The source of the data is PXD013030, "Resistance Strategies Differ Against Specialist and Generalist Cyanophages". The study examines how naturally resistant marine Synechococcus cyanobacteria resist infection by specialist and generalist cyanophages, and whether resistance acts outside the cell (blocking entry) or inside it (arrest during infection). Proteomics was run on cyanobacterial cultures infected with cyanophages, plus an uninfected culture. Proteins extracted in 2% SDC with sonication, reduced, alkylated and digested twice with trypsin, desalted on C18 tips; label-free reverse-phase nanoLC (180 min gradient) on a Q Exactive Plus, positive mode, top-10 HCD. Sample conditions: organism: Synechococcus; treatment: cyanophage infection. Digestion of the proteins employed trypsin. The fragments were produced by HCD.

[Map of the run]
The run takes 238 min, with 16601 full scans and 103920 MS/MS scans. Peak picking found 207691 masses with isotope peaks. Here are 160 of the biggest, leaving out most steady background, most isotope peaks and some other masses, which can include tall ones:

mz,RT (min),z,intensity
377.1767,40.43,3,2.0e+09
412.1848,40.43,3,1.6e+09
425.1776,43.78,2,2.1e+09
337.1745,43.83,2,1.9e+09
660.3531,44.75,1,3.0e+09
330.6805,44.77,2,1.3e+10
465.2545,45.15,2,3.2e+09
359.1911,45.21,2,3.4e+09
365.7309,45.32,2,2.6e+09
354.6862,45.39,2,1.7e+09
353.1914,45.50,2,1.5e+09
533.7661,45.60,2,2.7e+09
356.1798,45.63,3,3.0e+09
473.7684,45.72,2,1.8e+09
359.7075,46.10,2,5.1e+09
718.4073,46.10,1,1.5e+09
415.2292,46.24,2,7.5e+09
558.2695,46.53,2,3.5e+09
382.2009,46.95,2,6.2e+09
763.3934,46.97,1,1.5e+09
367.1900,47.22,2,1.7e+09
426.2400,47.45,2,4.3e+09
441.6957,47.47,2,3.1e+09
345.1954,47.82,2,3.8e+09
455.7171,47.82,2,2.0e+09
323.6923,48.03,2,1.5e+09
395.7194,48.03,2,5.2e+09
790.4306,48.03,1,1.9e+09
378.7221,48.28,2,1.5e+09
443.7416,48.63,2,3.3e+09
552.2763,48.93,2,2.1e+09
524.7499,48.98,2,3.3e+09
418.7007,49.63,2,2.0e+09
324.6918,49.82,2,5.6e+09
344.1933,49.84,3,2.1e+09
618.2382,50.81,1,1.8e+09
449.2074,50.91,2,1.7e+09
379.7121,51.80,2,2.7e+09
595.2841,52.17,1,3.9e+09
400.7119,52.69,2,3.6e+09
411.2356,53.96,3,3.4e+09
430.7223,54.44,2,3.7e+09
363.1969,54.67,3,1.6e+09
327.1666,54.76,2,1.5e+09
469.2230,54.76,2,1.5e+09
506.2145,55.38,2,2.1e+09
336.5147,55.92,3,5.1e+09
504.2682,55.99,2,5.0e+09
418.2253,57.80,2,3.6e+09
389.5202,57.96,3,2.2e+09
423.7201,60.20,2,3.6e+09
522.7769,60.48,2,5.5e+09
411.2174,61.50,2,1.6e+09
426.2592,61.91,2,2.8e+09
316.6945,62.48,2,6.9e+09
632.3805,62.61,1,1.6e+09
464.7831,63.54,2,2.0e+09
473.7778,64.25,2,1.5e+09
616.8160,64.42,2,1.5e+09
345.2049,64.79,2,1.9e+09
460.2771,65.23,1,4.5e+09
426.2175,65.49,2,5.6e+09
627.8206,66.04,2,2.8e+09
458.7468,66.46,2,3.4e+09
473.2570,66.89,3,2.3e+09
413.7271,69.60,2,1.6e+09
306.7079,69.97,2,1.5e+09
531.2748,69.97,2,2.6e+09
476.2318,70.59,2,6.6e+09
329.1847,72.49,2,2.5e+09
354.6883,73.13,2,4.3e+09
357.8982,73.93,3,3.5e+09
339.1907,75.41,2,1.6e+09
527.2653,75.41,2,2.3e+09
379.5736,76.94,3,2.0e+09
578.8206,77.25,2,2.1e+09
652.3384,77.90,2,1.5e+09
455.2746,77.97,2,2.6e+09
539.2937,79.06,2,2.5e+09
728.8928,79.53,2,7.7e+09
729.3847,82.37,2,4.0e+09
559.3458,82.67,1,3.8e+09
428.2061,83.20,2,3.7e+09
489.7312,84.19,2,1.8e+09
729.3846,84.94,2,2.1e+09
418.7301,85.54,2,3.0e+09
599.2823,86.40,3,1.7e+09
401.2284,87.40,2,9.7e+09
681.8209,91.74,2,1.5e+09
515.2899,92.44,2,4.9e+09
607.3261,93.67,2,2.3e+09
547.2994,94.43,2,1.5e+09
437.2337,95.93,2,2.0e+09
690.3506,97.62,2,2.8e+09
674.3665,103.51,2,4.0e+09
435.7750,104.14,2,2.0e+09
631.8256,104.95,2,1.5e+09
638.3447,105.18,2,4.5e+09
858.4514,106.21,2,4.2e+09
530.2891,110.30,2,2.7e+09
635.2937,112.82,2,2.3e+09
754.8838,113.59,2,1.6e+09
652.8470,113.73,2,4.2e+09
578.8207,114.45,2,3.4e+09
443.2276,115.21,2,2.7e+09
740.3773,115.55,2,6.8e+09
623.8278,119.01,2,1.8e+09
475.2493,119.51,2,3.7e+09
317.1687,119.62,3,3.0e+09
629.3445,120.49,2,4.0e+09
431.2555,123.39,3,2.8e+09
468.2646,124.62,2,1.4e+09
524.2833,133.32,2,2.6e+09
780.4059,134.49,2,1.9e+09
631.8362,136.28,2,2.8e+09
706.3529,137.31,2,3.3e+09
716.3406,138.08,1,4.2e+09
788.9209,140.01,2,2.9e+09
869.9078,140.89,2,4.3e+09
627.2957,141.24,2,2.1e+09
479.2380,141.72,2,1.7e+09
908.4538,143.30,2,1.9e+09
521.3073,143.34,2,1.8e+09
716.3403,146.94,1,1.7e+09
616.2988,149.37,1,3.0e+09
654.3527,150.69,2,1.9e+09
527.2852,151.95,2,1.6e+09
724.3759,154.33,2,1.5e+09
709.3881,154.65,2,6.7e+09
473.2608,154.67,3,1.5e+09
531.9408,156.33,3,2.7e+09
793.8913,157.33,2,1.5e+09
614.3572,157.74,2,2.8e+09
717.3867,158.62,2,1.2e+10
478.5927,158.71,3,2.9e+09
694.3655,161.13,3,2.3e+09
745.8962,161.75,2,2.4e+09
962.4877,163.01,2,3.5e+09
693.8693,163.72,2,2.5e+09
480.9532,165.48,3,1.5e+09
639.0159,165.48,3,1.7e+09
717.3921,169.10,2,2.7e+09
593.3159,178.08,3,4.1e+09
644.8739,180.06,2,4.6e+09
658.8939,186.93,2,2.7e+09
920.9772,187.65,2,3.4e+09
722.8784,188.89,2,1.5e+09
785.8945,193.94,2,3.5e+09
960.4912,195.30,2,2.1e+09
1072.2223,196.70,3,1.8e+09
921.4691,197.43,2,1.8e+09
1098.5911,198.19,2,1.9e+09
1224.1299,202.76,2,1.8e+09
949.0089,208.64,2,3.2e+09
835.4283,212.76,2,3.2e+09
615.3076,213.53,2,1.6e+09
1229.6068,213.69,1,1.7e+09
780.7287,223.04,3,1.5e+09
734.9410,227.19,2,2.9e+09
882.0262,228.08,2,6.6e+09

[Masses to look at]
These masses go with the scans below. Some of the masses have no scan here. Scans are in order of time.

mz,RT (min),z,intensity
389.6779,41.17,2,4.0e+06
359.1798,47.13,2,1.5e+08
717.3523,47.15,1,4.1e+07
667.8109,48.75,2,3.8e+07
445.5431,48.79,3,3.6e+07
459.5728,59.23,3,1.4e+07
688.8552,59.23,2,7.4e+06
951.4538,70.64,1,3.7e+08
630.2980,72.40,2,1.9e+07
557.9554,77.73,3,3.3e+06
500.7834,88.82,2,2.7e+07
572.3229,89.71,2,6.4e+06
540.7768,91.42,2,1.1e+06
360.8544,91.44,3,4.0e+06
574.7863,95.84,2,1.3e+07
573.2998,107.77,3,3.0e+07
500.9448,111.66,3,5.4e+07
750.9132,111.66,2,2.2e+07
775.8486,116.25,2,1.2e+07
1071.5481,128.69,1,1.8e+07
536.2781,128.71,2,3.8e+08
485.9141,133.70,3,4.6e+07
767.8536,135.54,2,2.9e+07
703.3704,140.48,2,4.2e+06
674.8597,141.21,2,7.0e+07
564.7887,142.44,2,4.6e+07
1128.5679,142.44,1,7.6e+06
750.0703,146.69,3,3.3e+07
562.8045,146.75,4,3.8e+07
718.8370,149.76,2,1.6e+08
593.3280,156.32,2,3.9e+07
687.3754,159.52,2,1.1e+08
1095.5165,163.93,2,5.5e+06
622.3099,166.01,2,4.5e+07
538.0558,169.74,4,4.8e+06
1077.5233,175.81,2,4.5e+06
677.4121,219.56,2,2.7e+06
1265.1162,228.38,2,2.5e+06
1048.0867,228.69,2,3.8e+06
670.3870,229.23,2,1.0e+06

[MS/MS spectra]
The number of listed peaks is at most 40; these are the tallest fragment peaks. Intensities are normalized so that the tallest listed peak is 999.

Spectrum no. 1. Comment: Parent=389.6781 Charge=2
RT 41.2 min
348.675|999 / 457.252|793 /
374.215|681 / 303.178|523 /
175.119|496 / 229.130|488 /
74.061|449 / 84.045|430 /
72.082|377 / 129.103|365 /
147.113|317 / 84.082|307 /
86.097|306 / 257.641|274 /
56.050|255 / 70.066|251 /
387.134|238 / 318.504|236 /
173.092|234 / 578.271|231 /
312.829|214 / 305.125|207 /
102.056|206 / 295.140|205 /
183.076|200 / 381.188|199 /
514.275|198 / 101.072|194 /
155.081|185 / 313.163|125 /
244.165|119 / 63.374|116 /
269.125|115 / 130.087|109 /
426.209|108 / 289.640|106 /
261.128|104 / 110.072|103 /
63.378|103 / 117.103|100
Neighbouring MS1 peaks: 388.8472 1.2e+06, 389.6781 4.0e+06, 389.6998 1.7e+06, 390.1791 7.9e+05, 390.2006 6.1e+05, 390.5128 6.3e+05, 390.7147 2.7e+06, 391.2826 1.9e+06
Sequences that fit: {"EAGM[Oxidation]AGAR": 0.99}
Peak identities:
m/z 84.045: imm E-H2O
m/z 102.056: a1
m/z 173.092: a2
m/z 175.119: y1
m/z 183.076: b2-H2O
m/z 229.130: y2-NH3
m/z 257.641: y6-CH4SO(2+)
m/z 261.128: y5(2+)
m/z 289.640: y6(2+)
m/z 303.178: y3
m/z 374.215: y4
m/z 387.134: b4-H2O
m/z 457.252: y5-CH4SO
m/z 514.275: y6-CH4SO
m/z 578.271: y6

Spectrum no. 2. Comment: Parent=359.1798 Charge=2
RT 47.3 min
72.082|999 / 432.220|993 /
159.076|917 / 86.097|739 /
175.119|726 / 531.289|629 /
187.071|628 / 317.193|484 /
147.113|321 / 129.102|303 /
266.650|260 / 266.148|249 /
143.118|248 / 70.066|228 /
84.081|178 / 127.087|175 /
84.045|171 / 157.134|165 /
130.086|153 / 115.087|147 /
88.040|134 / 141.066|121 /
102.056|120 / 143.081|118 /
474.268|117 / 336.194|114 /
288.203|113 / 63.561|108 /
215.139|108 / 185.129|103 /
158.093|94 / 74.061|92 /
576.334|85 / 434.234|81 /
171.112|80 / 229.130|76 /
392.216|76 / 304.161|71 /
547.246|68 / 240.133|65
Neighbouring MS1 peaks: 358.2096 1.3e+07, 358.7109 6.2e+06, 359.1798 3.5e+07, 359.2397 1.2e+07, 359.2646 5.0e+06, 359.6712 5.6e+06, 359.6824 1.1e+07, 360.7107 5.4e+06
Sequences that fit: {"DAVDAAR": 0.95}
Peak identities:
m/z 72.082: imm V
m/z 88.040: a1
m/z 115.087: AA-CO internal
m/z 143.081: AA internal
m/z 143.118: AV-CO internal
m/z 158.093: y1-NH3
m/z 159.076: a2
m/z 171.112: AV internal
m/z 175.119: y1
m/z 187.071: b2
m/z 229.130: y2-NH3
m/z 266.148: y5(2+)
m/z 317.193: y3
m/z 432.220: y4
m/z 531.289: y5

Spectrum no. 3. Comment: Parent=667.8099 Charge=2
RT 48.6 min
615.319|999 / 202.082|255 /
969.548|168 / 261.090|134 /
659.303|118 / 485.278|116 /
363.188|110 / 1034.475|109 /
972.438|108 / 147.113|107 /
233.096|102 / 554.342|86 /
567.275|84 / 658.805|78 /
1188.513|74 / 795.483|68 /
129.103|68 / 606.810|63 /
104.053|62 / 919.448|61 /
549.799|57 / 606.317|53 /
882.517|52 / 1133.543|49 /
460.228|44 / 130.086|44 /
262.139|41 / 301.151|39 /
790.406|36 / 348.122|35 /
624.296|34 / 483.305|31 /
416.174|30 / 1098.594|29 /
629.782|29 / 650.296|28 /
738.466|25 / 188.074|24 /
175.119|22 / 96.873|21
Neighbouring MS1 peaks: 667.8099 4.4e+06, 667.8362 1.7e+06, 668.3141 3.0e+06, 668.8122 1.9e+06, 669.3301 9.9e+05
Sequences that fit: {"SNVDEGRVDTDK": 0.90}
Peak identities:
m/z 129.103: y1-H2O
m/z 130.086: y1-NH3
m/z 147.113: y1
m/z 202.082: b2
m/z 262.139: y2
m/z 301.151: b3
m/z 363.188: y3
m/z 416.174: b4
m/z 460.228: y8(2+)
m/z 567.275: y10(2+)
m/z 624.296: y11(2+)
m/z 658.805: precursor-H2O(2+)
m/z 659.303: precursor-NH3(2+)
m/z 790.406: y7
m/z 919.448: y8
m/z 972.438: b9
m/z 1034.475: y9
m/z 1133.543: y10
m/z 1188.513: b11

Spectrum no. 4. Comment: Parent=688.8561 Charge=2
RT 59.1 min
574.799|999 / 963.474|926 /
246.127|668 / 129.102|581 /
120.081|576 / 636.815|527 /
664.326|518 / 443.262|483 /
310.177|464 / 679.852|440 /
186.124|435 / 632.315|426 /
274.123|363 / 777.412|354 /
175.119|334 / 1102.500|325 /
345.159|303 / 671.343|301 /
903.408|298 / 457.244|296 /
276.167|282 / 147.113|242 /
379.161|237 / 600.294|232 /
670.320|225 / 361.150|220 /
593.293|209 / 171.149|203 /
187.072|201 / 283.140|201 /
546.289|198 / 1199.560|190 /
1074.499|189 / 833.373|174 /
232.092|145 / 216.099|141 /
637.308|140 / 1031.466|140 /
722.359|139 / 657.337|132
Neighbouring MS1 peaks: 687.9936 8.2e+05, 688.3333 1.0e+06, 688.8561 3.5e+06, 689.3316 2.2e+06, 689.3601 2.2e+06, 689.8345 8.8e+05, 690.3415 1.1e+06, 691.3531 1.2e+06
Sequences that fit: {"IDGKGEIATSETR": 0.99}
Peak identities:
m/z 175.119: y1
m/z 276.167: y2
m/z 546.289: y10(2+)
m/z 574.799: y11(2+)
m/z 593.293: y5
m/z 600.294: b6
m/z 632.315: y12(2+)
m/z 664.326: y6
m/z 679.852: precursor-H2O(2+)
m/z 777.412: y7
m/z 963.474: y9

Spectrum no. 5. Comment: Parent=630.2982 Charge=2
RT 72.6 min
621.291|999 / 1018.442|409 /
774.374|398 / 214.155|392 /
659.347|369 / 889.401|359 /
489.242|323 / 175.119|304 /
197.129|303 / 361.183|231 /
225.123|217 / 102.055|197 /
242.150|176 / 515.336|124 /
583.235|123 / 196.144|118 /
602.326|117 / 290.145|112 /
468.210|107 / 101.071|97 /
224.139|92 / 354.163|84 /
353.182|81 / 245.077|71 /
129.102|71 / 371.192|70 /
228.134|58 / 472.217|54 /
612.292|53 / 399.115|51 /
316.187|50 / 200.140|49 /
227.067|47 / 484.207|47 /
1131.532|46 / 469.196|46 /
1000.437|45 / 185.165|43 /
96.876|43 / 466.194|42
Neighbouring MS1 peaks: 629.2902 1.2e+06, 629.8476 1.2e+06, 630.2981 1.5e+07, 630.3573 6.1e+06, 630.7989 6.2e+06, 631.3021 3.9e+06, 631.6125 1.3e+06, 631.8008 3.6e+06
Sequences that fit: {"QLEDN[Deamidated]GIQADR": 0.99}
Peak identities:
m/z 101.071: a1
m/z 102.055: imm E
m/z 175.119: y1
m/z 214.155: a2
m/z 224.139: b2-H2O
m/z 225.123: b2-NH3
m/z 227.067: ED-H2O internal
m/z 242.150: b2
m/z 245.077: ED internal
m/z 290.145: y2
m/z 353.182: b3-H2O
m/z 354.163: b3-NH3
m/z 361.183: y3
m/z 371.192: b3
m/z 468.210: b4-H2O
m/z 469.196: b4-NH3
m/z 472.217: y4-NH3
m/z 489.242: y4
m/z 583.235: b5-H2O
m/z 602.326: y5
m/z 621.291: precursor-H2O(2+)
m/z 659.347: y6
m/z 774.374: y7
m/z 889.401: y8
m/z 1000.437: y9-H2O
m/z 1018.442: y9
m/z 1131.532: y10

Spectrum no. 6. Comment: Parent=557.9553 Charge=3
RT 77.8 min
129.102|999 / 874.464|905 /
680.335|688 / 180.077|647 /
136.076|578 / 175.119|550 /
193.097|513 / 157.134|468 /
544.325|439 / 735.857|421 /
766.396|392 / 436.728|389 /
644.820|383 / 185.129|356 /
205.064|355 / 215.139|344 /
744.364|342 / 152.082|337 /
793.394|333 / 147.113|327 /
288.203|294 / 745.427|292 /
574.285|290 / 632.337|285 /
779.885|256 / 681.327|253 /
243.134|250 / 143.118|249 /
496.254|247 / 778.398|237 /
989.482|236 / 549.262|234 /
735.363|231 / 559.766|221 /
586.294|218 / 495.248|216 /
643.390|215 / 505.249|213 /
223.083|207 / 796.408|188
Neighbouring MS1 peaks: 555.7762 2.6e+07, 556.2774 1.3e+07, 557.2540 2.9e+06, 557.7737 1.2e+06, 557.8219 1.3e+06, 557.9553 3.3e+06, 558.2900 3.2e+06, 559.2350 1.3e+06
Sequences that fit: {"LAQAGLEGC[Carbamidomethyl]EVSGRPK": 0.99}
Peak identities:
m/z 129.102: y1-H2O
m/z 147.113: y1
m/z 157.134: a2
m/z 185.129: b2
m/z 495.248: y9(2+)
m/z 544.325: y5
m/z 559.766: y10(2+)
m/z 643.390: y6
m/z 644.820: y12(2+)
m/z 680.335: y13(2+)
m/z 735.363: y14-H2O(2+)
m/z 735.857: y14-NH3(2+)
m/z 744.364: y14(2+)
m/z 779.885: y15(2+)
m/z 989.482: y9

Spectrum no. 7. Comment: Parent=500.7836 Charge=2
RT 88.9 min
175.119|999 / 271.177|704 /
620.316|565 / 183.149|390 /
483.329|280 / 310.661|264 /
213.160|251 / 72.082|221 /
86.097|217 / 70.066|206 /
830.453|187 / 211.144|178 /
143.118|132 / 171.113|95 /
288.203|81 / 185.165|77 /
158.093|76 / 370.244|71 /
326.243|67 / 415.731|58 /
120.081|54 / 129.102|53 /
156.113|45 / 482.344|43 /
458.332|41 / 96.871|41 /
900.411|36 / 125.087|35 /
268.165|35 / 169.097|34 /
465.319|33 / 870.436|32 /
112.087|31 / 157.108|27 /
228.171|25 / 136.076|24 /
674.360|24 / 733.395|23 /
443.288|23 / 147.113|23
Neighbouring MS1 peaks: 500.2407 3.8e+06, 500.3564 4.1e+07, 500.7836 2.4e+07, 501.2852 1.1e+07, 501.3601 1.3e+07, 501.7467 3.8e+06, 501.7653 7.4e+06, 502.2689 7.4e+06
Sequences that fit: {"VAPIPQGYR": 0.95}
Peak identities:
m/z 70.066: imm P
m/z 72.082: imm V
m/z 86.097: imm L/I
m/z 112.087: imm R-NH3
m/z 136.076: imm Y
m/z 143.118: a2
m/z 157.108: y1-H2O
m/z 158.093: y1-NH3
m/z 169.097: AP internal
m/z 171.113: b2
m/z 175.119: y1
m/z 183.149: PI-CO internal
m/z 211.144: PI internal
m/z 268.165: b3
m/z 310.661: y5(2+)
m/z 415.731: y7(2+)
m/z 620.316: y5
m/z 733.395: y6
m/z 830.453: y7

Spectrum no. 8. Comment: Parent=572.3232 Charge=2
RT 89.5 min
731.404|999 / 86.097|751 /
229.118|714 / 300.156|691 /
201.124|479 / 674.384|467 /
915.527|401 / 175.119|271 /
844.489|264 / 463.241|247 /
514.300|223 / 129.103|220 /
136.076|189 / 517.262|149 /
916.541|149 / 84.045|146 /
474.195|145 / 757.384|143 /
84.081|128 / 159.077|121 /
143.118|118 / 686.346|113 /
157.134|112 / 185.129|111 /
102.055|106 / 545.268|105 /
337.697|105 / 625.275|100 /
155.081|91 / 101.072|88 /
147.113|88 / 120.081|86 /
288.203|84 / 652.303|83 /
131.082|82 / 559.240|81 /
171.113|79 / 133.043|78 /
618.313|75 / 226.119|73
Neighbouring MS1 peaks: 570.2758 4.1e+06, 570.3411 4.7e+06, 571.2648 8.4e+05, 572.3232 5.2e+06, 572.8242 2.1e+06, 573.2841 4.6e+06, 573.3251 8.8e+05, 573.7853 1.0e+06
Sequences that fit: {"VEALGPTVTTR": 0.99}
Peak identities:
m/z 84.045: imm E-H2O
m/z 86.097: imm L/I
m/z 102.055: imm E
m/z 143.118: LG-CO internal
m/z 155.081: GP internal
m/z 157.134: AL-CO internal
m/z 171.113: LG internal
m/z 175.119: y1
m/z 185.129: AL internal
m/z 201.124: a2
m/z 229.118: b2
m/z 300.156: b3
m/z 337.697: y6(2+)
m/z 674.384: y6
m/z 731.404: y7
m/z 844.489: y8
m/z 915.527: y9

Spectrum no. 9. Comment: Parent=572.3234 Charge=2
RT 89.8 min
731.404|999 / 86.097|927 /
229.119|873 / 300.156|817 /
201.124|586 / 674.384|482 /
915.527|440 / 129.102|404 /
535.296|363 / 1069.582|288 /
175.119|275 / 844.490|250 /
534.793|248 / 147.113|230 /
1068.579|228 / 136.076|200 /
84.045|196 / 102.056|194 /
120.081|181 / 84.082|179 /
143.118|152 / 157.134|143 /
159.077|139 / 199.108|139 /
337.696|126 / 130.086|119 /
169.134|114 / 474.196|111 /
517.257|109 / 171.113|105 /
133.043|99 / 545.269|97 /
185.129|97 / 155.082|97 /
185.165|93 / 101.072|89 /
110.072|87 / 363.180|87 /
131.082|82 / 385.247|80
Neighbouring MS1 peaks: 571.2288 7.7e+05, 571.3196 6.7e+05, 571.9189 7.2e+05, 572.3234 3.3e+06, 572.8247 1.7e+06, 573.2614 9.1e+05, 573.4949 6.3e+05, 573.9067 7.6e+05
The same precursor as scan 8 and at about the same time. Shared peaks include scan 8's b2, b3, y1, y6, y6(2+), y7, y8 and y9.
Sequences that fit: {"VEALGPTVTTR": 0.99}
Peak identities:
m/z 84.045: imm E-H2O
m/z 86.097: imm L/I
m/z 102.056: imm E
m/z 143.118: LG-CO internal
m/z 155.082: GP internal
m/z 157.134: AL-CO internal
m/z 171.113: LG internal
m/z 175.119: y1
m/z 185.129: AL internal
m/z 199.108: PT internal
m/z 201.124: a2
m/z 229.119: b2
m/z 300.156: b3
m/z 337.696: y6(2+)
m/z 674.384: y6
m/z 731.404: y7
m/z 844.490: y8
m/z 915.527: y9

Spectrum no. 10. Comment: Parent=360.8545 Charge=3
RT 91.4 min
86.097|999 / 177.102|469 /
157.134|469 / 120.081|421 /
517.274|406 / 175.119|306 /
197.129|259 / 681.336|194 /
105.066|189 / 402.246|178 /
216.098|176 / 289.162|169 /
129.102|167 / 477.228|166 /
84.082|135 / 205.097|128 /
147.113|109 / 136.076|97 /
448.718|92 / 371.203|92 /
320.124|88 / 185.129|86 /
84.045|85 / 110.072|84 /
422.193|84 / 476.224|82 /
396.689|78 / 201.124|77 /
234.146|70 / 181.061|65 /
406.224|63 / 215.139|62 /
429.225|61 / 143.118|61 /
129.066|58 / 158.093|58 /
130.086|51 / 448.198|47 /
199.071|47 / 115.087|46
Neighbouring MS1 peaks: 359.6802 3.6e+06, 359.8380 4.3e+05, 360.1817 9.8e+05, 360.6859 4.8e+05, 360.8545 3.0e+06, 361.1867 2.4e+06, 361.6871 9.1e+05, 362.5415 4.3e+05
Sequences that fit: {"ALSQYFHSK": 0.99}
Peak identities:
m/z 84.045: imm Q-NH3
m/z 84.082: imm K-NH3
m/z 86.097: imm L/I
m/z 110.072: imm H
m/z 120.081: imm F
m/z 129.102: y1-H2O
m/z 130.086: y1-NH3
m/z 136.076: imm Y
m/z 147.113: y1
m/z 157.134: a2
m/z 177.102: y3-H2O(2+)
m/z 185.129: b2
m/z 201.124: LS internal
m/z 216.098: SQ internal
m/z 234.146: y2
m/z 371.203: y3
m/z 396.689: y6-NH3(2+)
m/z 448.198: YFH internal
m/z 448.718: y7(2+)
m/z 681.336: y5

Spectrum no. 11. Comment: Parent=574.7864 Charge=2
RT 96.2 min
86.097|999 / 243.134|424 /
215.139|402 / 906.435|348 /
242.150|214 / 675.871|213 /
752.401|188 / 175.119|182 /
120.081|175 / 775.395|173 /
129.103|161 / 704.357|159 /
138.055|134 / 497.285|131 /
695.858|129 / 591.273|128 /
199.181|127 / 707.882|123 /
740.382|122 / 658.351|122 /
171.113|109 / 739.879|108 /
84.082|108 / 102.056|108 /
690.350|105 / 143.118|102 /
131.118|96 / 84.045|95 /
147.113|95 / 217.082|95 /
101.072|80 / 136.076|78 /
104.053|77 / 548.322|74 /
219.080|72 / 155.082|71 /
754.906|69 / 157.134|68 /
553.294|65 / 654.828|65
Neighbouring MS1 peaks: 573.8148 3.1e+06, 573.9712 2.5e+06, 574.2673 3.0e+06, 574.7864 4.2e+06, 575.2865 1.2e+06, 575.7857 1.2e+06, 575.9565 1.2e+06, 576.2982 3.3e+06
Sequences that fit: {"LEMALNSGDAK": 0.99}
Peak identities:
m/z 84.045: imm E-H2O
m/z 84.082: imm K-NH3
m/z 86.097: imm L/I
m/z 102.056: imm E
m/z 104.053: imm M
m/z 129.103: y1-H2O
m/z 147.113: y1
m/z 215.139: a2
m/z 243.134: b2
m/z 591.273: y6
m/z 704.357: y7
m/z 775.395: y8
m/z 906.435: y9

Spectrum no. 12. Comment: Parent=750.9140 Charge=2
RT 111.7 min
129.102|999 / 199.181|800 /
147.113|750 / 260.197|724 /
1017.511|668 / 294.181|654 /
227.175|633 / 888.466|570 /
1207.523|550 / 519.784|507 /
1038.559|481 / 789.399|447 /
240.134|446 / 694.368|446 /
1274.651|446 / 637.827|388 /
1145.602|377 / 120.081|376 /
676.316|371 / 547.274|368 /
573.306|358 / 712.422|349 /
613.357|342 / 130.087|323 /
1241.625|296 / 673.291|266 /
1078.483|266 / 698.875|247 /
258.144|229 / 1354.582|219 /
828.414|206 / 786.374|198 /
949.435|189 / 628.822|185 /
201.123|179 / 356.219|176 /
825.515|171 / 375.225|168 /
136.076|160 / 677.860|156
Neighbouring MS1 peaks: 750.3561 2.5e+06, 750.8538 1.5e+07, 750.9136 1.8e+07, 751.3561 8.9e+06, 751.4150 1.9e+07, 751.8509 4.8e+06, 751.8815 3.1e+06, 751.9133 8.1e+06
Sequences that fit: {"ILEKEVIEGDDLK": 0.99}
Peak identities:
m/z 129.102: y1-H2O
m/z 130.087: y1-NH3
m/z 147.113: y1
m/z 199.181: a2
m/z 227.175: b2
m/z 240.134: EK-H2O internal
m/z 258.144: EK internal
m/z 260.197: y2
m/z 356.219: b3
m/z 375.225: y3
m/z 547.274: y5
m/z 573.306: y10(2+)
m/z 613.357: b5
m/z 628.822: y11-H2O(2+)
m/z 637.827: y11(2+)
m/z 676.316: y6
m/z 677.860: b12(2+)
m/z 694.368: y12(2+)
m/z 712.422: b6
m/z 789.399: y7
m/z 825.515: b7
m/z 888.466: y8
m/z 1017.511: y9
m/z 1145.602: y10
m/z 1241.625: b11
m/z 1274.651: y11
Probably mixed in: TREGNDLYEEFK [z=2] - y2 294.181, b6 673.291, b7 786.374, y6 828.414, b8 949.435, b9 1078.483, b10 1207.523

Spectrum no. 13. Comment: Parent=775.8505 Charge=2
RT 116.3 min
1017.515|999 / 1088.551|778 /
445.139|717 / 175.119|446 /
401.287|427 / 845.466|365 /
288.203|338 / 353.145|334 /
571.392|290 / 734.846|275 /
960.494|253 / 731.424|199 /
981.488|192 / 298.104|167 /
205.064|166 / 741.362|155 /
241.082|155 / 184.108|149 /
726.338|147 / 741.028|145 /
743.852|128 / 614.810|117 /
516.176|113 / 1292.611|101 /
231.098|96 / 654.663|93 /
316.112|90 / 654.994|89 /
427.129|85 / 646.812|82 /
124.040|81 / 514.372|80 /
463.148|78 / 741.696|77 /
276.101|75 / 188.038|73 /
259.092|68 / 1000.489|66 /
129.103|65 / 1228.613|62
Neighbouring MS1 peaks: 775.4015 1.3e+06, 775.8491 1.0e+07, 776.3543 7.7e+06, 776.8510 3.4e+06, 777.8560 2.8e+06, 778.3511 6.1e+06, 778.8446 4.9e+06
Sequences that fit: {"EEGM[Oxidation]AGDNC[Carbamidomethyl]GLLLR": 0.99}
Peak identities:
m/z 175.119: y1
m/z 205.064: GM[Oxidation] internal
m/z 231.098: a2
m/z 241.082: b2-H2O
m/z 259.092: b2
m/z 276.101: GM[Oxidation]A internal
m/z 288.203: y2
m/z 298.104: b3-H2O
m/z 316.112: b3
m/z 401.287: y3
m/z 445.139: b4-H2O
m/z 463.148: b4
m/z 514.372: y4
m/z 516.176: b5-H2O
m/z 571.392: y5
m/z 614.810: y12-CH4SO(2+)
m/z 646.812: y12(2+)
m/z 731.424: y6
m/z 743.852: precursor-CH4SO(2+)
m/z 845.466: y7
m/z 960.494: y8
m/z 1000.489: y9-NH3
m/z 1017.515: y9
m/z 1088.551: y10
m/z 1228.613: y12-CH4SO
m/z 1292.611: y12

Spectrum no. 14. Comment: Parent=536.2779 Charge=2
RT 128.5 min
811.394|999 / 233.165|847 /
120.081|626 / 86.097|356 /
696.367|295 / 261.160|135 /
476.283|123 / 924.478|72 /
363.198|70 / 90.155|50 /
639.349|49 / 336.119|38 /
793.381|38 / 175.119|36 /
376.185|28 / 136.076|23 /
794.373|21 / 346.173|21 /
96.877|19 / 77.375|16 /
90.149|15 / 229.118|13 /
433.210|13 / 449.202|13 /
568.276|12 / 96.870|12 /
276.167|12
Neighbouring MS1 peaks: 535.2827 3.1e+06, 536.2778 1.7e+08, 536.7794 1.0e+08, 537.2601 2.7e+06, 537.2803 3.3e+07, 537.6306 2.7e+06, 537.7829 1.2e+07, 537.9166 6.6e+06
Sequences that fit: {"FIDGYLSTR": 0.99}
Peak identities:
m/z 86.097: imm L/I
m/z 120.081: imm F
m/z 136.076: imm Y
m/z 175.119: y1
m/z 229.118: ID internal
m/z 233.165: a2
m/z 261.160: b2
m/z 276.167: y2
m/z 336.119: DGY internal
m/z 346.173: y3-NH3
m/z 363.198: y3
m/z 376.185: b3
m/z 433.210: b4
m/z 449.202: IDGY internal
m/z 476.283: y4
m/z 639.349: y5
m/z 696.367: y6
m/z 793.381: y7-H2O
m/z 794.373: y7-NH3
m/z 811.394: y7
m/z 924.478: y8

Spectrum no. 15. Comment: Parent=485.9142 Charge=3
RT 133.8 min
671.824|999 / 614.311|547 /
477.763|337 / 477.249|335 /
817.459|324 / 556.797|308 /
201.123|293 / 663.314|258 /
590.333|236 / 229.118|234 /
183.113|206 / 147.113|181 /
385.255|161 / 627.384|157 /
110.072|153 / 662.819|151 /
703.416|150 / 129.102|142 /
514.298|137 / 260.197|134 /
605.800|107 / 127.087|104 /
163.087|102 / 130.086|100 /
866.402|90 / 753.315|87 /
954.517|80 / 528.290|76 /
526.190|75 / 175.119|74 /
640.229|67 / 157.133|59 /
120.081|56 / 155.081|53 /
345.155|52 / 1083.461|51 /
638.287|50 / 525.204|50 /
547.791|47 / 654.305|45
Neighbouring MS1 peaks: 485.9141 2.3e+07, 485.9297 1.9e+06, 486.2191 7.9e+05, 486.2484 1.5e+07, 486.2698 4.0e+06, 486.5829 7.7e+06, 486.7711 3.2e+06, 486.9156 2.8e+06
Sequences that fit: {"LDDGTHNLLGC[Carbamidomethyl]LK": 0.99}
Peak identities:
m/z 110.072: imm H
m/z 129.102: y1-H2O
m/z 130.086: y1-NH3
m/z 147.113: y1
m/z 201.123: a2
m/z 229.118: b2
m/z 260.197: y2
m/z 477.249: y4
m/z 477.763: y8(2+)
m/z 528.290: y9(2+)
m/z 547.791: y10-H2O(2+)
m/z 556.797: y10(2+)
m/z 590.333: y5
m/z 605.800: y11-NH3(2+)
m/z 614.311: y11(2+)
m/z 662.819: y12-H2O(2+)
m/z 663.314: y12-NH3(2+)
m/z 671.824: y12(2+)
m/z 703.416: y6
m/z 753.315: b7
m/z 817.459: y7
m/z 866.402: b8
m/z 954.517: y8

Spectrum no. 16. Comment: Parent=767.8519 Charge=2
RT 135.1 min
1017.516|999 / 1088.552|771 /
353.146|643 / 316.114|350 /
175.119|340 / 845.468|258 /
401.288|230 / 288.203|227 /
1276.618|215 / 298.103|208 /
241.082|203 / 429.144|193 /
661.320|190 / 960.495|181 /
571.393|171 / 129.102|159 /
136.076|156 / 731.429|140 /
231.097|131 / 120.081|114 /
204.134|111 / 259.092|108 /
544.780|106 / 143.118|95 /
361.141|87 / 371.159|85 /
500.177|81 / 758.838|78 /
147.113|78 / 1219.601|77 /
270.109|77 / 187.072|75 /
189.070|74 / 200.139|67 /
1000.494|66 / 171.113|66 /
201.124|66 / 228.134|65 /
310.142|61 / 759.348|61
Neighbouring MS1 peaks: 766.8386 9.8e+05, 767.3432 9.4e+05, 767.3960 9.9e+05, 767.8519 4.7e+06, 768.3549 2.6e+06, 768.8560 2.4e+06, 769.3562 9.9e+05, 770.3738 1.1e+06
Compared with scan 13, this peptide measures about 16.00 Da lighter. Recurring here: that scan's y2, y3, y5, y6, y7, y8, y9 and y10. Moved by the same mass: scan 13's y12 to 1276.618.
Sequences that fit: {"EEGMAGDNC[Carbamidomethyl]GLLLR": 0.99}
Peak identities:
m/z 143.118: GL-CO internal
m/z 171.113: GL internal
m/z 175.119: y1
m/z 187.072: EG internal
m/z 189.070: GM internal
m/z 231.097: a2
m/z 241.082: b2-H2O
m/z 259.092: b2
m/z 288.203: y2
m/z 298.103: b3-H2O
m/z 316.114: b3
m/z 401.288: y3
m/z 429.144: b4-H2O
m/z 500.177: b5-H2O
m/z 544.780: y10(2+)
m/z 571.393: y5
m/z 731.429: y6
m/z 845.468: y7
m/z 960.495: y8
m/z 1000.494: y9-NH3
m/z 1017.516: y9
m/z 1088.552: y10
m/z 1219.601: y11
m/z 1276.618: y12

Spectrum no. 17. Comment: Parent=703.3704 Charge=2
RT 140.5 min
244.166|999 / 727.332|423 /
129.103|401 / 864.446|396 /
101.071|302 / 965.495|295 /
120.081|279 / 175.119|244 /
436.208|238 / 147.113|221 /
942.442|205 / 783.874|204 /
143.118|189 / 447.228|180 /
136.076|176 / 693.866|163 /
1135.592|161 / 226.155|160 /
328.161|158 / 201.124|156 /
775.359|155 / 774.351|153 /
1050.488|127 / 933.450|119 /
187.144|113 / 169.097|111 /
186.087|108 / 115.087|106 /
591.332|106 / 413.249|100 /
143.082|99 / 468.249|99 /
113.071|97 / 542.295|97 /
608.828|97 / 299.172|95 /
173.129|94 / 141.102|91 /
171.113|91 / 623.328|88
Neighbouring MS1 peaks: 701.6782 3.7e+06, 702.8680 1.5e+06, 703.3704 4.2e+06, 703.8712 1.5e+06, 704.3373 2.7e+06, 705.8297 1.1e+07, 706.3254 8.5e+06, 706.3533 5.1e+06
Sequences that fit: {"AAQGITPFTD[Carbamidomethyl]LSK": 0.70, "none of these": 0.30}
Peak identities:
m/z 101.071: imm Q
m/z 115.087: a2
m/z 120.081: imm F
m/z 129.103: y1-H2O
m/z 143.082: b2
m/z 147.113: y1
m/z 299.172: QGI internal
m/z 328.161: b4
m/z 542.295: b6
m/z 623.328: y11-H2O(2+)
m/z 864.446: y7
m/z 965.495: y8
m/z 1135.592: y10

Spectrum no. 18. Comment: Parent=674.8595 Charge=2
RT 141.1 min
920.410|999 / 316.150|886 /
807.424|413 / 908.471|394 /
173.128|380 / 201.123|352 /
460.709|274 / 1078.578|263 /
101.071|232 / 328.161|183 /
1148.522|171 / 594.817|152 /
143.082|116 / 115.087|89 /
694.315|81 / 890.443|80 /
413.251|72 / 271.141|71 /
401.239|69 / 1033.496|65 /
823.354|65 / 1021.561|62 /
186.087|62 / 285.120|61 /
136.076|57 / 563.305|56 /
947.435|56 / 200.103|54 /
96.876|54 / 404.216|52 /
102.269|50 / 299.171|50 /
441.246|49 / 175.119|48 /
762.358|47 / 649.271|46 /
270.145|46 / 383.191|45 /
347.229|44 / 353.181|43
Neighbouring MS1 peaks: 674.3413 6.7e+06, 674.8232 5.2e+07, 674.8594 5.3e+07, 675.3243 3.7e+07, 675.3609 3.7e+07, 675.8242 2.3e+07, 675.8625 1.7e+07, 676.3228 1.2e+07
Sequences that fit: {"AAQGITPFTDLSK": 0.99}
Peak identities:
m/z 101.071: imm Q
m/z 115.087: a2
m/z 143.082: b2
m/z 271.141: b3
m/z 299.171: QGI internal
m/z 328.161: b4
m/z 347.229: y3
m/z 404.216: y7(2+)
m/z 413.251: a5
m/z 441.246: b5
m/z 563.305: y5
m/z 594.817: y11-H2O(2+)
m/z 807.424: y7
m/z 908.471: y8
m/z 1021.561: y9
m/z 1078.578: y10
Probably mixed in: SLDLPEEENFR [z=2] - y1 175.119, b2 201.123, b3 316.150, y5 694.315, y6 823.354, y7 920.410, y8 1033.496, y9 1148.522

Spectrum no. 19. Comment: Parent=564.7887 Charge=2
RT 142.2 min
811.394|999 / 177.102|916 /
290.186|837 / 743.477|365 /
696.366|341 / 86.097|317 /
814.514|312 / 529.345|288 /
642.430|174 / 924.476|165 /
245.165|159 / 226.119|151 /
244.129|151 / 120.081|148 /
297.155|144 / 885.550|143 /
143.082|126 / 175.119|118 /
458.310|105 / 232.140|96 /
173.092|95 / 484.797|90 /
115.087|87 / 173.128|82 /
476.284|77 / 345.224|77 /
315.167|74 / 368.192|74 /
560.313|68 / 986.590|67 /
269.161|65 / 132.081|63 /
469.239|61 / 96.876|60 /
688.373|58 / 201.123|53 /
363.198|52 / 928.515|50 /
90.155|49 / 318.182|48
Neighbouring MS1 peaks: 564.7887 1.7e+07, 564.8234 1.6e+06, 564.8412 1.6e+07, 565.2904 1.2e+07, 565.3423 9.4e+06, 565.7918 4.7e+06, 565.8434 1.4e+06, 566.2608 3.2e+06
Relative to scan 14, the neutral mass is about 57.02 Da heavier. Shared peaks include scan 14's y1, y3, y4, y6, y7 and y8. Shifted by that mass: that scan's b2 to 318.182.
Sequences that fit: {"[Carbamidomethyl]-FIDGYLSTR": 0.85, "none of these": 0.15}
Peak identities:
m/z 86.097: imm L/I
m/z 120.081: imm F
m/z 173.128: LS-CO internal
m/z 175.119: y1
m/z 177.102: a1
m/z 201.123: LS internal
m/z 290.186: a2
m/z 318.182: b2
m/z 363.198: y3
m/z 476.284: y4
m/z 696.366: y6
m/z 811.394: y7
m/z 924.476: y8

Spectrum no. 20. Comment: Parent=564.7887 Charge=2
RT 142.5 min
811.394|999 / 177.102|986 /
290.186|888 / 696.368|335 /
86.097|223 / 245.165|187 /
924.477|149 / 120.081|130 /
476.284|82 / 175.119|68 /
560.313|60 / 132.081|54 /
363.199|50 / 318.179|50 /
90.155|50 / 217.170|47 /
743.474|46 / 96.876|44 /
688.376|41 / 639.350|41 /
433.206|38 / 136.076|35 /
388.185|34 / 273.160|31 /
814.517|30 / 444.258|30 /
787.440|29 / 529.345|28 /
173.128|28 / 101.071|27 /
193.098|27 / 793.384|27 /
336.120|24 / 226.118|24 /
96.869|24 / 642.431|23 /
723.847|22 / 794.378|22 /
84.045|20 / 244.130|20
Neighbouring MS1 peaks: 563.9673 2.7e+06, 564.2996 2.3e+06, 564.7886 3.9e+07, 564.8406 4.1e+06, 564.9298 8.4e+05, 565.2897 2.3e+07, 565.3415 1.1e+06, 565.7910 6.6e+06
The same precursor as scan 19 and at about the same time. The peaks in common include that scan's b2, y1, y3, y4, y6, y7 and y8.
Sequences that fit: {"[Carbamidomethyl]-FIDGYLSTR": 0.80, "none of these": 0.20}
Peak identities:
m/z 86.097: imm L/I
m/z 120.081: imm F
m/z 136.076: imm Y
m/z 175.119: y1
m/z 177.102: a1
m/z 290.186: a2
m/z 318.179: b2
m/z 336.120: DGY internal
m/z 363.199: y3
m/z 433.206: b3
m/z 476.284: y4
m/z 639.350: y5
m/z 696.368: y6
m/z 793.384: y7-H2O
m/z 794.378: y7-NH3
m/z 811.394: y7
m/z 924.477: y8

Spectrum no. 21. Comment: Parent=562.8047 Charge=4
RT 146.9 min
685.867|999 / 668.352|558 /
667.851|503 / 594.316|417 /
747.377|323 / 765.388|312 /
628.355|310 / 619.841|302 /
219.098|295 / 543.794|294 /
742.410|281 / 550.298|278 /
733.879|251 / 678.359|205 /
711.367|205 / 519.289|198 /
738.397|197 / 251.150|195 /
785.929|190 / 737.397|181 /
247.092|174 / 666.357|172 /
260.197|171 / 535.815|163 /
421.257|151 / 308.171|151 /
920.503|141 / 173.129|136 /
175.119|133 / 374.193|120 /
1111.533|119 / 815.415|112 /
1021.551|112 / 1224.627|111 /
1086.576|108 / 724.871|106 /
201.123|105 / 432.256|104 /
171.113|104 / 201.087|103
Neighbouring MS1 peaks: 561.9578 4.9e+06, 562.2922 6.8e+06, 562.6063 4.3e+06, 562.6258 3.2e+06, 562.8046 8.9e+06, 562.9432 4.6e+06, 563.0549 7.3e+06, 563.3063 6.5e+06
Sequences that fit: {"IHGLEQSLDQGPLDRDTLIK": 0.99}
Peak identities:
m/z 171.113: GL internal
m/z 173.129: SL-CO internal
m/z 201.123: SL internal
m/z 251.150: b2
m/z 260.197: y2
m/z 308.171: b3
m/z 374.193: b7-H2O(2+)
m/z 421.257: b4
m/z 535.815: y9(2+)
m/z 550.298: b5
m/z 619.841: y11-NH3(2+)
m/z 628.355: y11(2+)
m/z 678.359: b6
m/z 685.867: y12(2+)
m/z 737.397: a7
m/z 742.410: y13(2+)
m/z 747.377: b7-H2O
m/z 765.388: b7
m/z 785.929: y14(2+)

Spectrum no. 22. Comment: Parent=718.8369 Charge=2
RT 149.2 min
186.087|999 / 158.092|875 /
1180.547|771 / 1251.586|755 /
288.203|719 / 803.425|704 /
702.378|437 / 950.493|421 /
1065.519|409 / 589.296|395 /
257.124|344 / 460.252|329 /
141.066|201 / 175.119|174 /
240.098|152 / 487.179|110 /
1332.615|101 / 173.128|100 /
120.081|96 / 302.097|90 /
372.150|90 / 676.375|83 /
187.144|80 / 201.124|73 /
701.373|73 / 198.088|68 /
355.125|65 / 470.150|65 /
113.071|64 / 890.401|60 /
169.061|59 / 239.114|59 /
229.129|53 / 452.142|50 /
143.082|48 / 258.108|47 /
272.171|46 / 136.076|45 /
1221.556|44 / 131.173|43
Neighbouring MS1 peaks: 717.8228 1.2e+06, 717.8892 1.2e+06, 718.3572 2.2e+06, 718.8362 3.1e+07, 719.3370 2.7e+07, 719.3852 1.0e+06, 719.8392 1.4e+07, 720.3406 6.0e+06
Sequences that fit: {"NAADDFTLEGDLR": 0.99}
Peak identities:
m/z 120.081: imm F
m/z 143.082: AA internal
m/z 158.092: a2
m/z 169.061: b2-NH3
m/z 175.119: y1
m/z 186.087: b2
m/z 229.129: a3
m/z 239.114: b3-H2O
m/z 240.098: b3-NH3
m/z 257.124: b3
m/z 258.108: AAD internal
m/z 288.203: y2
m/z 302.097: ADD internal
m/z 355.125: b4-NH3
m/z 372.150: b4
m/z 460.252: y4
m/z 470.150: b5-NH3
m/z 487.179: b5
m/z 589.296: y5
m/z 702.378: y6
m/z 803.425: y7
m/z 950.493: y8
m/z 1065.519: y9
m/z 1180.547: y10
m/z 1251.586: y11

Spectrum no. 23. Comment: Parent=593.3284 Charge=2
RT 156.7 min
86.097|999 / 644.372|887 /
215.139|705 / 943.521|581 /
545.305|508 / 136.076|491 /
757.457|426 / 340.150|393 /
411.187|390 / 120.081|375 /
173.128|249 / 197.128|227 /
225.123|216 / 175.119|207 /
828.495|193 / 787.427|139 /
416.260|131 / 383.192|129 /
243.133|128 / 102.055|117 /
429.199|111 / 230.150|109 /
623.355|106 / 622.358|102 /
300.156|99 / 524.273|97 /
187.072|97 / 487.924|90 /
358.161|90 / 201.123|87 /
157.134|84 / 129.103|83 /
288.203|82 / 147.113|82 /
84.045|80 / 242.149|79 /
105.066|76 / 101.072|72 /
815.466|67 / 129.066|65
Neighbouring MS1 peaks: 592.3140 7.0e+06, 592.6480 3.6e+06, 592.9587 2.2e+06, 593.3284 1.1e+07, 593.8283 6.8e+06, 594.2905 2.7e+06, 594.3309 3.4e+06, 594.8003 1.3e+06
Sequences that fit: {"EIDALVEQLR": 0.99}
Peak identities:
m/z 84.045: imm E-H2O
m/z 86.097: imm L/I
m/z 101.072: imm Q
m/z 102.055: a1
m/z 175.119: y1
m/z 187.072: DA internal
m/z 215.139: a2
m/z 225.123: b2-H2O
m/z 242.149: QL internal
m/z 243.133: b2
m/z 288.203: y2
m/z 300.156: IDA internal
m/z 340.150: b3-H2O
m/z 358.161: b3
m/z 411.187: b4-H2O
m/z 416.260: y3
m/z 429.199: b4
m/z 524.273: b5-H2O
m/z 545.305: y4
m/z 644.372: y5
m/z 757.457: y6
m/z 828.495: y7
m/z 943.521: y8

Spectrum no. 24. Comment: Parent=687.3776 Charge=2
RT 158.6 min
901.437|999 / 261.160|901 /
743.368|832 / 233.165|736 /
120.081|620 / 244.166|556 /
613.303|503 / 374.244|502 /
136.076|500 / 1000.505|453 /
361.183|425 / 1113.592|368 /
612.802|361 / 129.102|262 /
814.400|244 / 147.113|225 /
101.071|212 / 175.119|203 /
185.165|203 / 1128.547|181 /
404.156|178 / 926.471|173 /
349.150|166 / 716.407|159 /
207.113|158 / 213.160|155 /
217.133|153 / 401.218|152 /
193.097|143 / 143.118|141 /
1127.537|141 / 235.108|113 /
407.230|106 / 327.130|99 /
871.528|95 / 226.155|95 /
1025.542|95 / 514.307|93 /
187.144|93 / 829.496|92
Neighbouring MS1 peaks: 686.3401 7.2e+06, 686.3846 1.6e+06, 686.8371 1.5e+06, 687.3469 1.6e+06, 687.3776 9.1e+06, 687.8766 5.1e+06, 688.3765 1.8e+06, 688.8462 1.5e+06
Sequences that fit: no peptide assigned

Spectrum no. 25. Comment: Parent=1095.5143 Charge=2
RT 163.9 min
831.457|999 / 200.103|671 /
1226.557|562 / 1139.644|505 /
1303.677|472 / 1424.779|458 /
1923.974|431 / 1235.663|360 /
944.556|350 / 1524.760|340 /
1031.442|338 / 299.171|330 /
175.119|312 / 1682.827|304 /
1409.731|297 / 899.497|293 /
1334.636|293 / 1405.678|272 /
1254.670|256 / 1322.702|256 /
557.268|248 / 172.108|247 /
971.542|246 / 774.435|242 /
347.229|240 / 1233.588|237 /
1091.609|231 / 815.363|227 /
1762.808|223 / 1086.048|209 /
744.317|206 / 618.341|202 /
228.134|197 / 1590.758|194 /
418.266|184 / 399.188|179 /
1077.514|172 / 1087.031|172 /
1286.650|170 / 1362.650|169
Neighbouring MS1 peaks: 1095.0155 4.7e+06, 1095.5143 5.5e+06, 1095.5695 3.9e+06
Sequences that fit: {"NLGAAGDGGAATSNDDALAQIMR at M+1": 0.85, "none of these": 0.15}
Peak identities:
m/z 175.119: y1
m/z 228.134: b2
m/z 618.341: y5
m/z 1233.588: y11
m/z 1334.636: y12
m/z 1405.678: y13
m/z 1590.758: y16
m/z 1762.808: y18

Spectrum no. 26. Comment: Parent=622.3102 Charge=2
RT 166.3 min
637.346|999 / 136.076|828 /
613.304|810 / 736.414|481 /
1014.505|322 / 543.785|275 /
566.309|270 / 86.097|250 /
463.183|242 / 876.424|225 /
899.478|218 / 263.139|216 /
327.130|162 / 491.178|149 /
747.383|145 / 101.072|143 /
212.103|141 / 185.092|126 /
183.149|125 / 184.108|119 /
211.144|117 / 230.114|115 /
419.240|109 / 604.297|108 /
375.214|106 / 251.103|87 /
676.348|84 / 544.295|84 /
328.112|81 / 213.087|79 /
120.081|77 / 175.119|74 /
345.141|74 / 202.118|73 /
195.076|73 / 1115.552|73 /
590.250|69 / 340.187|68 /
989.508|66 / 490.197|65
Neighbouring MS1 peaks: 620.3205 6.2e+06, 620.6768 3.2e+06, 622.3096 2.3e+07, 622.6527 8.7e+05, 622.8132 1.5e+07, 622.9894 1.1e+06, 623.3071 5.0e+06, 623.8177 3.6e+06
Sequences that fit: {"QTDYVAFRPF": 0.99}
Peak identities:
m/z 101.072: a1
m/z 120.081: imm F
m/z 136.076: imm Y
m/z 202.118: a2
m/z 212.103: b2-H2O
m/z 213.087: b2-NH3
m/z 230.114: b2
m/z 263.139: y2
m/z 327.130: b3-H2O
m/z 328.112: b3-NH3
m/z 345.141: b3
m/z 375.214: AFR internal
m/z 419.240: y3
m/z 490.197: b4-H2O
m/z 491.178: b4-NH3
m/z 566.309: y4
m/z 590.250: b5-NH3
m/z 613.304: precursor-H2O(2+)
m/z 637.346: y5
m/z 736.414: y6
m/z 899.478: y7
m/z 1014.505: y8
m/z 1115.552: y9

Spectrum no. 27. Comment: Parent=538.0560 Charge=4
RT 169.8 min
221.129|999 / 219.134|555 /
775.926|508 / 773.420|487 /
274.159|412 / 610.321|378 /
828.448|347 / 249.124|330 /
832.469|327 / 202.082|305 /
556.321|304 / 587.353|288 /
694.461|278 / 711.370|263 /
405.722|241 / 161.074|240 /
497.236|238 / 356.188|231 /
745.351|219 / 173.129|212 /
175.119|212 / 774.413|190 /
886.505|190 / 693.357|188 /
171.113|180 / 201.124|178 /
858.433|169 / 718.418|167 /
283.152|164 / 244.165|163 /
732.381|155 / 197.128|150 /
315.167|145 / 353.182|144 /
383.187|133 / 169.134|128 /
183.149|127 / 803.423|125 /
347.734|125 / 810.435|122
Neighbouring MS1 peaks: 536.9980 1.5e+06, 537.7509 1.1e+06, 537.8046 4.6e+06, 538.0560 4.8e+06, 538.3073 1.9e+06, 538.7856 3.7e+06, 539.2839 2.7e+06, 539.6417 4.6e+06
Sequences that fit: {"AVSNLIDNAFSHGKPPIVIR at M+1": 0.90}
Peak identities:
m/z 171.113: b2
m/z 175.119: y1
m/z 347.734: y6(2+)
m/z 694.461: y6
m/z 718.418: y13(2+)
m/z 775.926: y14(2+)
m/z 832.469: y15(2+)

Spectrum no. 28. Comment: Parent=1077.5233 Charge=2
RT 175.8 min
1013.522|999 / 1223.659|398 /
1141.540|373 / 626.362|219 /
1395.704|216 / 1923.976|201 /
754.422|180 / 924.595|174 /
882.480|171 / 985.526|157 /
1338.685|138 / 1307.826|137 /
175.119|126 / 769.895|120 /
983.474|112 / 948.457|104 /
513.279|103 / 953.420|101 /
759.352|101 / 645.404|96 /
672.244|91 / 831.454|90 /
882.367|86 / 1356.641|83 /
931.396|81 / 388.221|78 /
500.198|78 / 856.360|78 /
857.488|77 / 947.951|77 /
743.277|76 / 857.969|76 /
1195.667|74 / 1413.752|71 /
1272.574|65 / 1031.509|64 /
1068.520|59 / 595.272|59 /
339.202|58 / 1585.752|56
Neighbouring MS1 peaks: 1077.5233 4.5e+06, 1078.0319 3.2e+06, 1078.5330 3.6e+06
Sequences that fit: {"RGDALLQQMPIN[Deamidated]GPDTADALG": 0.90}
Peak identities:
m/z 500.198: PDTAD internal
m/z 513.279: b5
m/z 595.272: PIN[Deamidated]GPD internal
m/z 626.362: b6
m/z 754.422: b7
m/z 759.352: y8
m/z 882.480: b8
m/z 931.396: y10
m/z 947.951: b18(2+)
m/z 948.457: b18(2+)+i
m/z 983.474: b19(2+)
m/z 985.526: a9
m/z 1013.522: b9
m/z 1031.509: b20-NH3(2+)
m/z 1068.520: precursor-H2O(2+)
m/z 1141.540: y12
m/z 1195.667: a11
m/z 1223.659: b11
m/z 1272.574: y13
m/z 1338.685: b12
m/z 1395.704: b13

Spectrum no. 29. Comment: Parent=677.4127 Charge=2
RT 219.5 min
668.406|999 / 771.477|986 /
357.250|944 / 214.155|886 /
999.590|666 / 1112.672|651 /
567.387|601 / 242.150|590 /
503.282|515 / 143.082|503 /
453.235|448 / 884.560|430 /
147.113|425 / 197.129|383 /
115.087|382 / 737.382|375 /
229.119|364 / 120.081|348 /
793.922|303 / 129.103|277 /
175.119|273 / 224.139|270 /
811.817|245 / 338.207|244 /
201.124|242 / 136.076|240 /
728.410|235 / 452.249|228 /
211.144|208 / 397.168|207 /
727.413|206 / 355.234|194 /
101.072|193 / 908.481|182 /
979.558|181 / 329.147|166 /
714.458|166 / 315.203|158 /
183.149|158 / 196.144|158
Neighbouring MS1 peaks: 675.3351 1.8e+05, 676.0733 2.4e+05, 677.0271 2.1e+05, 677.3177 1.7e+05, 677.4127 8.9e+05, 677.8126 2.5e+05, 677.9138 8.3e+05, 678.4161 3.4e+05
Sequences that fit: {"QLIDIGFPLPLK": 0.99}
Peak identities:
m/z 101.072: a1
m/z 120.081: imm F
m/z 129.103: y1-H2O
m/z 147.113: y1
m/z 183.149: PL-CO internal
m/z 201.124: ID-CO internal
m/z 211.144: PL internal
m/z 214.155: a2
m/z 224.139: b2-H2O
m/z 229.119: ID internal
m/z 242.150: b2
m/z 338.207: b3-NH3
m/z 355.234: b3
m/z 357.250: y3
m/z 452.249: b4-H2O
m/z 453.235: b4-NH3
m/z 567.387: y5
m/z 668.406: precursor-H2O(2+)
m/z 714.458: y6
m/z 771.477: y7
m/z 884.560: y8
m/z 979.558: b9-H2O
m/z 999.590: y9
m/z 1112.672: y10

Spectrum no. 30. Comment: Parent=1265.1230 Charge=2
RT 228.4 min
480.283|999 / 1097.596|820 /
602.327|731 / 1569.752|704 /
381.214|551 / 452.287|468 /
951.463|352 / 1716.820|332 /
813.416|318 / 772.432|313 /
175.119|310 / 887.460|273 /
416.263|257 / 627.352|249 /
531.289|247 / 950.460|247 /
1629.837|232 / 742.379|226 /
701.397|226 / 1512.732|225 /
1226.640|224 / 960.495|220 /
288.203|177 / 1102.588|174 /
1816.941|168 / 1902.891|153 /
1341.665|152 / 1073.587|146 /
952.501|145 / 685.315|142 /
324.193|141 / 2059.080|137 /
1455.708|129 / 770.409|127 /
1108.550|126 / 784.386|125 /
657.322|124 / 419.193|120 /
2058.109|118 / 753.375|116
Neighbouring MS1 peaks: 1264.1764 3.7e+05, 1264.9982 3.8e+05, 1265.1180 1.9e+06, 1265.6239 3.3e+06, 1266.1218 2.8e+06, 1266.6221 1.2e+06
Sequences that fit: {"[Gln->pyro-Glu]-QLVGVFDAFGGNDEPIDAVADQLR": 0.99}
Peak identities:
m/z 175.119: y1
m/z 288.203: y2
m/z 324.193: b3
m/z 381.214: b4
m/z 416.263: y3
m/z 419.193: GVFD internal
m/z 452.287: a5
m/z 480.283: b5
m/z 531.289: y4
m/z 602.327: y5
m/z 627.352: b6
m/z 701.397: y6
m/z 742.379: b7
m/z 772.432: y7
m/z 813.416: b8
m/z 887.460: y8
m/z 1097.596: y10
m/z 1226.640: y11
m/z 1341.665: y12
m/z 1455.708: y13
m/z 1512.732: y14
m/z 1569.752: y15
m/z 1716.820: y16
m/z 1902.891: y18

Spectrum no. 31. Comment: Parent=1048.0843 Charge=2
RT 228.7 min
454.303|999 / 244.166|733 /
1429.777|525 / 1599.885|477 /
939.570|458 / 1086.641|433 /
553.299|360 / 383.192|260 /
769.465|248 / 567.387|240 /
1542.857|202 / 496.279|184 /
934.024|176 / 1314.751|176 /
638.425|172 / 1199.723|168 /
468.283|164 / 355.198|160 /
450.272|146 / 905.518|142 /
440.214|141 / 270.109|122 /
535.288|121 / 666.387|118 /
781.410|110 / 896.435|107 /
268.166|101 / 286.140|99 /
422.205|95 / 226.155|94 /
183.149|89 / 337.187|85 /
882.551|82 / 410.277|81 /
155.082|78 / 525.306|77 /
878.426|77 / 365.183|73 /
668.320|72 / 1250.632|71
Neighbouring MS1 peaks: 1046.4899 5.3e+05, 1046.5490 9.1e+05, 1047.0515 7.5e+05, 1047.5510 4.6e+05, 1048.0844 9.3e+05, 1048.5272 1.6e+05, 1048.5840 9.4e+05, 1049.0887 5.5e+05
Sequences that fit: {"IDGPLGLDDLFGLMALPLPK": 0.99}
Peak identities:
m/z 155.082: GP internal
m/z 226.155: y2-H2O
m/z 244.166: y2
m/z 268.166: GPL internal
m/z 270.109: DGP internal
m/z 286.140: b3
m/z 355.198: a4
m/z 365.183: b4-H2O
m/z 383.192: b4
m/z 454.303: y4
m/z 468.283: a5
m/z 496.279: b5
m/z 525.306: a6
m/z 535.288: b6-H2O
m/z 553.299: b6
m/z 567.387: y5
m/z 638.425: y6
m/z 666.387: b7
m/z 769.465: y7
m/z 781.410: b8
m/z 878.426: b9-H2O
m/z 882.551: y8
m/z 896.435: b9
m/z 905.518: y17(2+)
m/z 934.024: y18(2+)
m/z 939.570: y9
m/z 1086.641: y10
m/z 1199.723: y11
m/z 1314.751: y12
m/z 1429.777: y13
m/z 1542.857: y14
m/z 1599.885: y15

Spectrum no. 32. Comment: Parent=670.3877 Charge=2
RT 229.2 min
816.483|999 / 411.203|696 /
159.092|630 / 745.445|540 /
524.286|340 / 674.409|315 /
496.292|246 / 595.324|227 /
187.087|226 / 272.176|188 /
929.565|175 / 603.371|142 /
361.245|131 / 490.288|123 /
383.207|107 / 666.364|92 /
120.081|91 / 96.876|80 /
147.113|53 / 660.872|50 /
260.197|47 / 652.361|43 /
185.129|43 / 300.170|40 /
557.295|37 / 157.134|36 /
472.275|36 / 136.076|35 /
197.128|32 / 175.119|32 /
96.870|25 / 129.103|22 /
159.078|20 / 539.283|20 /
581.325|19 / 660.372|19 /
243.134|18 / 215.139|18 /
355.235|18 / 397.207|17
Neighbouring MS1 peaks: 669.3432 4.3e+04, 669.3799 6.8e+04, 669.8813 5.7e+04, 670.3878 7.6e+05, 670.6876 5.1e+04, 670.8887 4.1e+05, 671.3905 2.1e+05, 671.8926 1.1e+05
Sequences that fit: {"[Gln->pyro-Glu]-QLWIAAAIETLK": 0.99}
Peak identities:
m/z 129.103: y1-H2O
m/z 147.113: y1
m/z 157.134: IA-CO internal
m/z 159.092: imm W
m/z 185.129: IA internal
m/z 197.128: a2
m/z 215.139: TL internal
m/z 243.134: IE internal
m/z 260.197: y2
m/z 272.176: LW-CO internal
m/z 300.170: LW internal
m/z 361.245: y3
m/z 383.207: a3
m/z 411.203: b3
m/z 472.275: y4-H2O
m/z 490.288: y4
m/z 496.292: a4
m/z 524.286: b4
m/z 595.324: b5
m/z 603.371: y5
m/z 666.364: b6
m/z 674.409: y6
m/z 745.445: y7
m/z 816.483: y8
m/z 929.565: y9

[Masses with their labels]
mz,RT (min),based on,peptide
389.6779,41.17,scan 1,EAGM[Oxidation]AGAR
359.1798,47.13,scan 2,DAVDAAR
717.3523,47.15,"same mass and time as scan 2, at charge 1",DAVDAAR
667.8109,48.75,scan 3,SNVDEGRVDTDK
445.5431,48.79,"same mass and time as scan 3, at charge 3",SNVDEGRVDTDK
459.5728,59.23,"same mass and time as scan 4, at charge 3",IDGKGEIATSETR
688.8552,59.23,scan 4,IDGKGEIATSETR
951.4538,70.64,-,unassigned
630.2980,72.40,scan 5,QLEDN[Deamidated]GIQADR
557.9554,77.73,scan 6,LAQAGLEGC[Carbamidomethyl]EVSGRPK
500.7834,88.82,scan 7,VAPIPQGYR
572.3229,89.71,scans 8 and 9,VEALGPTVTTR
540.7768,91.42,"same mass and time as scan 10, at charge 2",ALSQYFHSK
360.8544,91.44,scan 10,ALSQYFHSK
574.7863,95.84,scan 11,LEMALNSGDAK
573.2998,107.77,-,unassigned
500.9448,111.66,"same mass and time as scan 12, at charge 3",ILEKEVIEGDDLK
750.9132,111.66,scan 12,ILEKEVIEGDDLK
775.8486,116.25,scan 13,EEGM[Oxidation]AGDNC[Carbamidomethyl]GLLLR
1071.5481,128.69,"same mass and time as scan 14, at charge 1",FIDGYLSTR
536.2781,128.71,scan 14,FIDGYLSTR
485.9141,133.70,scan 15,LDDGTHNLLGC[Carbamidomethyl]LK
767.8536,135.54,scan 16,EEGMAGDNC[Carbamidomethyl]GLLLR
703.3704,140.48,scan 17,AAQGITPFTD[Carbamidomethyl]LSK (uncertain)
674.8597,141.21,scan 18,AAQGITPFTDLSK
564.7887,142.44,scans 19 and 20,[Carbamidomethyl]-FIDGYLSTR
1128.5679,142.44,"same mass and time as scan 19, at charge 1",[Carbamidomethyl]-FIDGYLSTR
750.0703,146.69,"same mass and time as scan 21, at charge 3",IHGLEQSLDQGPLDRDTLIK
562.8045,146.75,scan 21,IHGLEQSLDQGPLDRDTLIK
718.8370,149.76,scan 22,NAADDFTLEGDLR
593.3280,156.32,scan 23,EIDALVEQLR
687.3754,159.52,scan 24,unassigned
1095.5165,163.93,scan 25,NLGAAGDGGAATSNDDALAQIMR at M+1
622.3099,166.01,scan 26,QTDYVAFRPF
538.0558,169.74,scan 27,AVSNLIDNAFSHGKPPIVIR at M+1
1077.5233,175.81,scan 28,RGDALLQQMPIN[Deamidated]GPDTADALG
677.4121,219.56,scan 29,QLIDIGFPLPLK
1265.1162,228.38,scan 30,[Gln->pyro-Glu]-QLVGVFDAFGGNDEPIDAVADQLR
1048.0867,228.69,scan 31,IDGPLGLDDLFGLMALPLPK
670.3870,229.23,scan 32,[Gln->pyro-Glu]-QLWIAAAIETLK